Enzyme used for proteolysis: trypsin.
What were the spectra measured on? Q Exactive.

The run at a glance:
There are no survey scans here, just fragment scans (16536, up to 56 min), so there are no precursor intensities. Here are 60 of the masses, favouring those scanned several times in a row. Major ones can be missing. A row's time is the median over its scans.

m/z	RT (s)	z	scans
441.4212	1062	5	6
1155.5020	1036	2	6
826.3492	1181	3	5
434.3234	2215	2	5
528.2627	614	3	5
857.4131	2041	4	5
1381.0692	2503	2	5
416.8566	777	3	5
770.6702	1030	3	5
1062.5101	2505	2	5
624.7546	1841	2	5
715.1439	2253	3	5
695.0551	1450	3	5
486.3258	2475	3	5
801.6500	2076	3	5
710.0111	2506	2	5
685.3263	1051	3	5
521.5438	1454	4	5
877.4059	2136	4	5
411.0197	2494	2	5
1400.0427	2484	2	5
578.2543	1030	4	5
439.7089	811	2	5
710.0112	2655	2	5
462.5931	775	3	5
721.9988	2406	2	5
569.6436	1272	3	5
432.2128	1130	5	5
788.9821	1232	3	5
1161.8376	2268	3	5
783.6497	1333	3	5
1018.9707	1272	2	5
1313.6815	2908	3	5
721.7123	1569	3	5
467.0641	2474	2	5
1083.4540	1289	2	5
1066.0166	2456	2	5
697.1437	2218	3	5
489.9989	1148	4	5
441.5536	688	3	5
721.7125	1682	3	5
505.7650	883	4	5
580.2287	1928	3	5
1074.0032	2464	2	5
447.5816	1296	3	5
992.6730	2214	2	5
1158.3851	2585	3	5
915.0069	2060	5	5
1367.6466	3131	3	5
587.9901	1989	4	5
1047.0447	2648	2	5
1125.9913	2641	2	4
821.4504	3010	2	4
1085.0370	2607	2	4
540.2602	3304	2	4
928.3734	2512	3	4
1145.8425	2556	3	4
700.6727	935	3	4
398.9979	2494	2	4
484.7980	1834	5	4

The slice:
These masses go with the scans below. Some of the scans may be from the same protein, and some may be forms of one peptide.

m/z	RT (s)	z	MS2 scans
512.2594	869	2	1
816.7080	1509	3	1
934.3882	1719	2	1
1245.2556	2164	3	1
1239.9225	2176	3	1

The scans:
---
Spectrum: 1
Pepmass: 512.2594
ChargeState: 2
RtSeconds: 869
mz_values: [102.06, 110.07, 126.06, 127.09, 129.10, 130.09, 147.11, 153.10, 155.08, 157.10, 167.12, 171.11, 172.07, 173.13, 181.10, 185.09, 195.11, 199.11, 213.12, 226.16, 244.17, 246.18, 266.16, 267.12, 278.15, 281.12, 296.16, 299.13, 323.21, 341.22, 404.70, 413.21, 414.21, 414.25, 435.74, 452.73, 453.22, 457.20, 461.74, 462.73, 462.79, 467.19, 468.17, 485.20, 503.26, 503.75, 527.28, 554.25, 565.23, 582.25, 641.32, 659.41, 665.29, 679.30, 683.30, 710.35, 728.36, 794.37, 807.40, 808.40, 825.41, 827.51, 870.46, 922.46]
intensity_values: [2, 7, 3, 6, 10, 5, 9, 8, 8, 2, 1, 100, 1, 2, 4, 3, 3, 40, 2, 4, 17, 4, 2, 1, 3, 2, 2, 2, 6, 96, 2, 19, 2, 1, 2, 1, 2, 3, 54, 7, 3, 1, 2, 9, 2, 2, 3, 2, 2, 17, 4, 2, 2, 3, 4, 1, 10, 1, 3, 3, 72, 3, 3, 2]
Assignment: TPPGSGE(cam)PPK, probability 60%
Annotated peaks: 127.09 -> internal PG-CO, 129.10 -> y_1-H2O, 130.09 -> y_1-NH3, 147.11 -> y_1, 155.08 -> internal PG, 167.12 -> internal PP-CO, 171.11 -> a_2, 181.10 -> b_2-H2O, 195.11 -> internal PP, 199.11 -> b_2, 226.16 -> y_2-H2O, 244.17 -> y_2, 278.15 -> b_3-H2O, 296.16 -> b_3, 299.13 -> internal PGSG, 323.21 -> y_3-H2O, 341.22 -> y_3, 404.70 -> y_8-NH3^2, 413.21 -> y_8^2, 452.73 -> y_9-H2O^2, 453.22 -> y_9-NH3^2, 461.74 -> y_9^2, 485.20 -> internal PGSGE(cam), 503.26 -> prec-H2O^2, 503.75 -> prec-H2O^2 13C, 527.28 -> y_4, 582.25 -> internal PPGSGE(cam), 665.29 -> b_7-H2O, 683.30 -> b_7, 710.35 -> y_7-H2O, 728.36 -> y_7, 807.40 -> y_8-H2O, 825.41 -> y_8, 922.46 -> y_9

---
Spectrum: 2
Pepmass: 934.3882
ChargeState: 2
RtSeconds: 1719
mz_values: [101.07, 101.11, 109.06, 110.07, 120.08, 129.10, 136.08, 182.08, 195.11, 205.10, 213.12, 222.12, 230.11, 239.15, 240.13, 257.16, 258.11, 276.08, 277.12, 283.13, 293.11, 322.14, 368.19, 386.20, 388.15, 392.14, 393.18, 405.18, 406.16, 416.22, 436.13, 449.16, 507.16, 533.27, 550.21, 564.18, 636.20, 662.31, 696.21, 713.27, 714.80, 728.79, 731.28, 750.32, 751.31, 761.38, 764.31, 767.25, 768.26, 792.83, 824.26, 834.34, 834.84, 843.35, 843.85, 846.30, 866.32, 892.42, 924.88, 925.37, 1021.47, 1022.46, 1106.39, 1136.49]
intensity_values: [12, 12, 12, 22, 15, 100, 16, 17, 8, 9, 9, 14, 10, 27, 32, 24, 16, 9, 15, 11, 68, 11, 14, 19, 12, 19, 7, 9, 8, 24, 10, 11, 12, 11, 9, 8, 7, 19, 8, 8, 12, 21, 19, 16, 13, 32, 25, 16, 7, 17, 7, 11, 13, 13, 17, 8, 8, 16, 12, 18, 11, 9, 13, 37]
Assignment: no confident match

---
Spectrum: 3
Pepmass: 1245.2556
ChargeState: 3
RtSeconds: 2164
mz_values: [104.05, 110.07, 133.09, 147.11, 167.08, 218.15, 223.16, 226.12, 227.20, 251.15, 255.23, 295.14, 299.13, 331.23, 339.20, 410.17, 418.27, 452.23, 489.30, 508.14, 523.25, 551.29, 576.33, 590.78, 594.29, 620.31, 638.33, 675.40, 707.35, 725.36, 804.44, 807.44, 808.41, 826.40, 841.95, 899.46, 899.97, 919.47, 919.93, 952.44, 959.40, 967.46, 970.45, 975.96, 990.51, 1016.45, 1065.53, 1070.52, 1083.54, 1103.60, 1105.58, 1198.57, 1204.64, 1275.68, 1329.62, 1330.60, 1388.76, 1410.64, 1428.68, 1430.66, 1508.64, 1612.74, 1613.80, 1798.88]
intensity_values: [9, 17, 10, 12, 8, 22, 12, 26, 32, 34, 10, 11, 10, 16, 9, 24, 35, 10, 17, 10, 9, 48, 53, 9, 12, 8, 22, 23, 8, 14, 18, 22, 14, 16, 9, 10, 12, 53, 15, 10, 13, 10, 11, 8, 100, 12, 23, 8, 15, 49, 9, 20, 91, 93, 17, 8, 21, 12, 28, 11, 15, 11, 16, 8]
Assignment: HLSNVSSTGSIDMVDSP(ox)QLAT(ph)LADEVS(ph)ASLAKQGK picked at isotope +1, probability 40% / HLSNVSSTGSIDM(ox)VDS(ph)PQLATLADEVS(ph)ASLAKQGK picked at isotope +1, probability 10% / HLSNVSSTGSIDM(ox)VDSPQLATLADEVS(ph)AS(ph)LAKQGK picked at isotope +1, probability 10% / HLSNVSSTGSIDM(ox)VDS(ph)PQLATLADEVSAS(ph)LAKQGK picked at isotope +1, probability 10%
These differ only in where the modification sits.
Annotated peaks (first sequence): 104.05 -> immonium M, 110.07 -> immonium H, 147.11 -> y_1, 223.16 -> a_2, 251.15 -> b_2, 452.23 -> b_4, 551.29 -> b_5, 590.78 -> b_12-H2O^2, 620.31 -> b_6-H2O, 638.33 -> b_6, 707.35 -> b_7-H2O, 725.36 -> b_7, 826.40 -> b_8, 952.44 -> b_10-H2O, 970.45 -> b_10, 1065.53 -> b_11-H2O, 1083.54 -> b_11, 1198.57 -> b_12, 1428.68 -> b_14

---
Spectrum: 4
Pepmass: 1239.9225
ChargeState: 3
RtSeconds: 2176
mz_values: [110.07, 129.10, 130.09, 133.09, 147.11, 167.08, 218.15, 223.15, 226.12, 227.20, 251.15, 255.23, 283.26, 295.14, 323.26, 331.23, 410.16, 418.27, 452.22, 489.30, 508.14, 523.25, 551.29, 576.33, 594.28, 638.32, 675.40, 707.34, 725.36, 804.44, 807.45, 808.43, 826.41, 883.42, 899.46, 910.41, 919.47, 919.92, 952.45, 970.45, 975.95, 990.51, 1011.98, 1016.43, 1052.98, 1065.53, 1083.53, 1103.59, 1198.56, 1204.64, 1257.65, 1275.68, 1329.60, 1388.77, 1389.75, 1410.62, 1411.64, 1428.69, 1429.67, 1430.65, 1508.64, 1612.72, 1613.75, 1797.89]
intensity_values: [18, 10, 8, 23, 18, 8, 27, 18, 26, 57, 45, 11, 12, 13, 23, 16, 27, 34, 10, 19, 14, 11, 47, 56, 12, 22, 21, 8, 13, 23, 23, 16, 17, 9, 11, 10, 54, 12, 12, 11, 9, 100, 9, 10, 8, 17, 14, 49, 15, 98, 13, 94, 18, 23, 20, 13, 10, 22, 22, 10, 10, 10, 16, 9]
Assignment: HLSNVSSTGSIDMVDS(ph)PQLATLADEVS(ph)ASLAKQGK picked at isotope +1, probability 25% / HLSNVSSTGSIDMVDS(ph)PQLATLADEVSAS(ph)LAKQGK picked at isotope +1, probability 20% / HLSNVSSTGSIDMVDSPQLATLADEVS(ph)AS(ph)LAKQGK picked at isotope +1, probability 15% / HLSNVSSTGSIDMVDS(ph)PQLAT(ph)LADEVSASLAKQGK picked at isotope +1, probability 15%
These differ only in where the modification sits.
Annotated peaks (first sequence): 110.07 -> immonium H, 129.10 -> y_1-H2O, 130.09 -> y_1-NH3, 147.11 -> y_1, 223.15 -> a_2, 251.15 -> b_2, 452.22 -> b_4, 508.14 -> internal DS(ph)PQ, 551.29 -> b_5, 638.32 -> b_6, 707.34 -> b_7-H2O, 725.36 -> b_7, 826.41 -> b_8, 883.42 -> b_9, 952.45 -> b_10-H2O, 970.45 -> b_10, 975.95 -> b_19-H3PO4^2, 1016.43 -> b_19-NH3^2, 1065.53 -> b_11-H2O, 1083.53 -> b_11, 1198.56 -> b_12, 1329.60 -> b_13, 1411.64 -> b_14-NH3, 1428.69 -> b_14, 1612.72 -> b_16-H3PO4

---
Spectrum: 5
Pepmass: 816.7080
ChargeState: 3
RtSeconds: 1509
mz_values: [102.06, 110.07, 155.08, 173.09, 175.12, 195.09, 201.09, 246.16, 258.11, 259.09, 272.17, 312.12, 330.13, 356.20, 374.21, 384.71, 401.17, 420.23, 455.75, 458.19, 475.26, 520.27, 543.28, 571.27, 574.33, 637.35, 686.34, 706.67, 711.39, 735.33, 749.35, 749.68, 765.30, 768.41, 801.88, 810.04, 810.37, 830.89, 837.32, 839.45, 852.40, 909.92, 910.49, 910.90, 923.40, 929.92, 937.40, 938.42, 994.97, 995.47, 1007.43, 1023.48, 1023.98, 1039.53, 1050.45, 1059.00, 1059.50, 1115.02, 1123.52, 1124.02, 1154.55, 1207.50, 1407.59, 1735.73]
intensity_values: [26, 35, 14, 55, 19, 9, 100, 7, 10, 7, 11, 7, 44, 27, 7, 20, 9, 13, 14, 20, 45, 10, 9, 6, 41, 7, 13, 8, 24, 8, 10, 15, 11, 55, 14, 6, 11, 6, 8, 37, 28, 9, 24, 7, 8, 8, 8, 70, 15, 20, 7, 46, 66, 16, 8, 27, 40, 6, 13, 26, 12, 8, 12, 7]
Assignment: AEEAGIGDTPNQEDQ(-nh3)AAGHVTQAR, probability 25% / AEEAGIGDTPNQ(-nh3)EDQAAGHVTQAR, probability 25% / AEEAGIGDTPN(-nh3)QEDQAAGHVTQAR, probability 20%
These differ only in where the modification sits.
Annotated peaks (first sequence): 102.06 -> immonium E, 110.07 -> immonium H, 173.09 -> a_2, 175.12 -> y_1, 195.09 -> internal GH, 201.09 -> b_2, 246.16 -> y_2, 258.11 -> internal QE, 259.09 -> internal EE, 312.12 -> b_3-H2O, 330.13 -> b_3, 356.20 -> y_6^2, 374.21 -> y_3, 384.71 -> y_7^2, 401.17 -> b_4, 420.23 -> y_8^2, 455.75 -> y_9^2, 458.19 -> b_5, 475.26 -> y_4, 543.28 -> a_6, 571.27 -> b_6, 574.33 -> y_5, 711.39 -> y_6, 768.41 -> y_7, 839.45 -> y_8, 910.49 -> y_9, 910.90 -> y_17^2

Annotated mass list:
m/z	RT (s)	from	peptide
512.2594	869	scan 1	TPPGSGE(cam)PPK (uncertain)
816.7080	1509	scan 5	AEEAGIGDTPNQEDQ(-nh3)AAGHVTQAR (only a guess)
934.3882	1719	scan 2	unlabelled
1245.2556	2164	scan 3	HLSNVSSTGSIDMVDSP(ox)QLAT(ph)LADEVS(ph)ASLAKQGK picked at isotope +1 (only a guess)
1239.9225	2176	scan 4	HLSNVSSTGSIDMVDS(ph)PQLATLADEVS(ph)ASLAKQGK picked at isotope +1 (only a guess)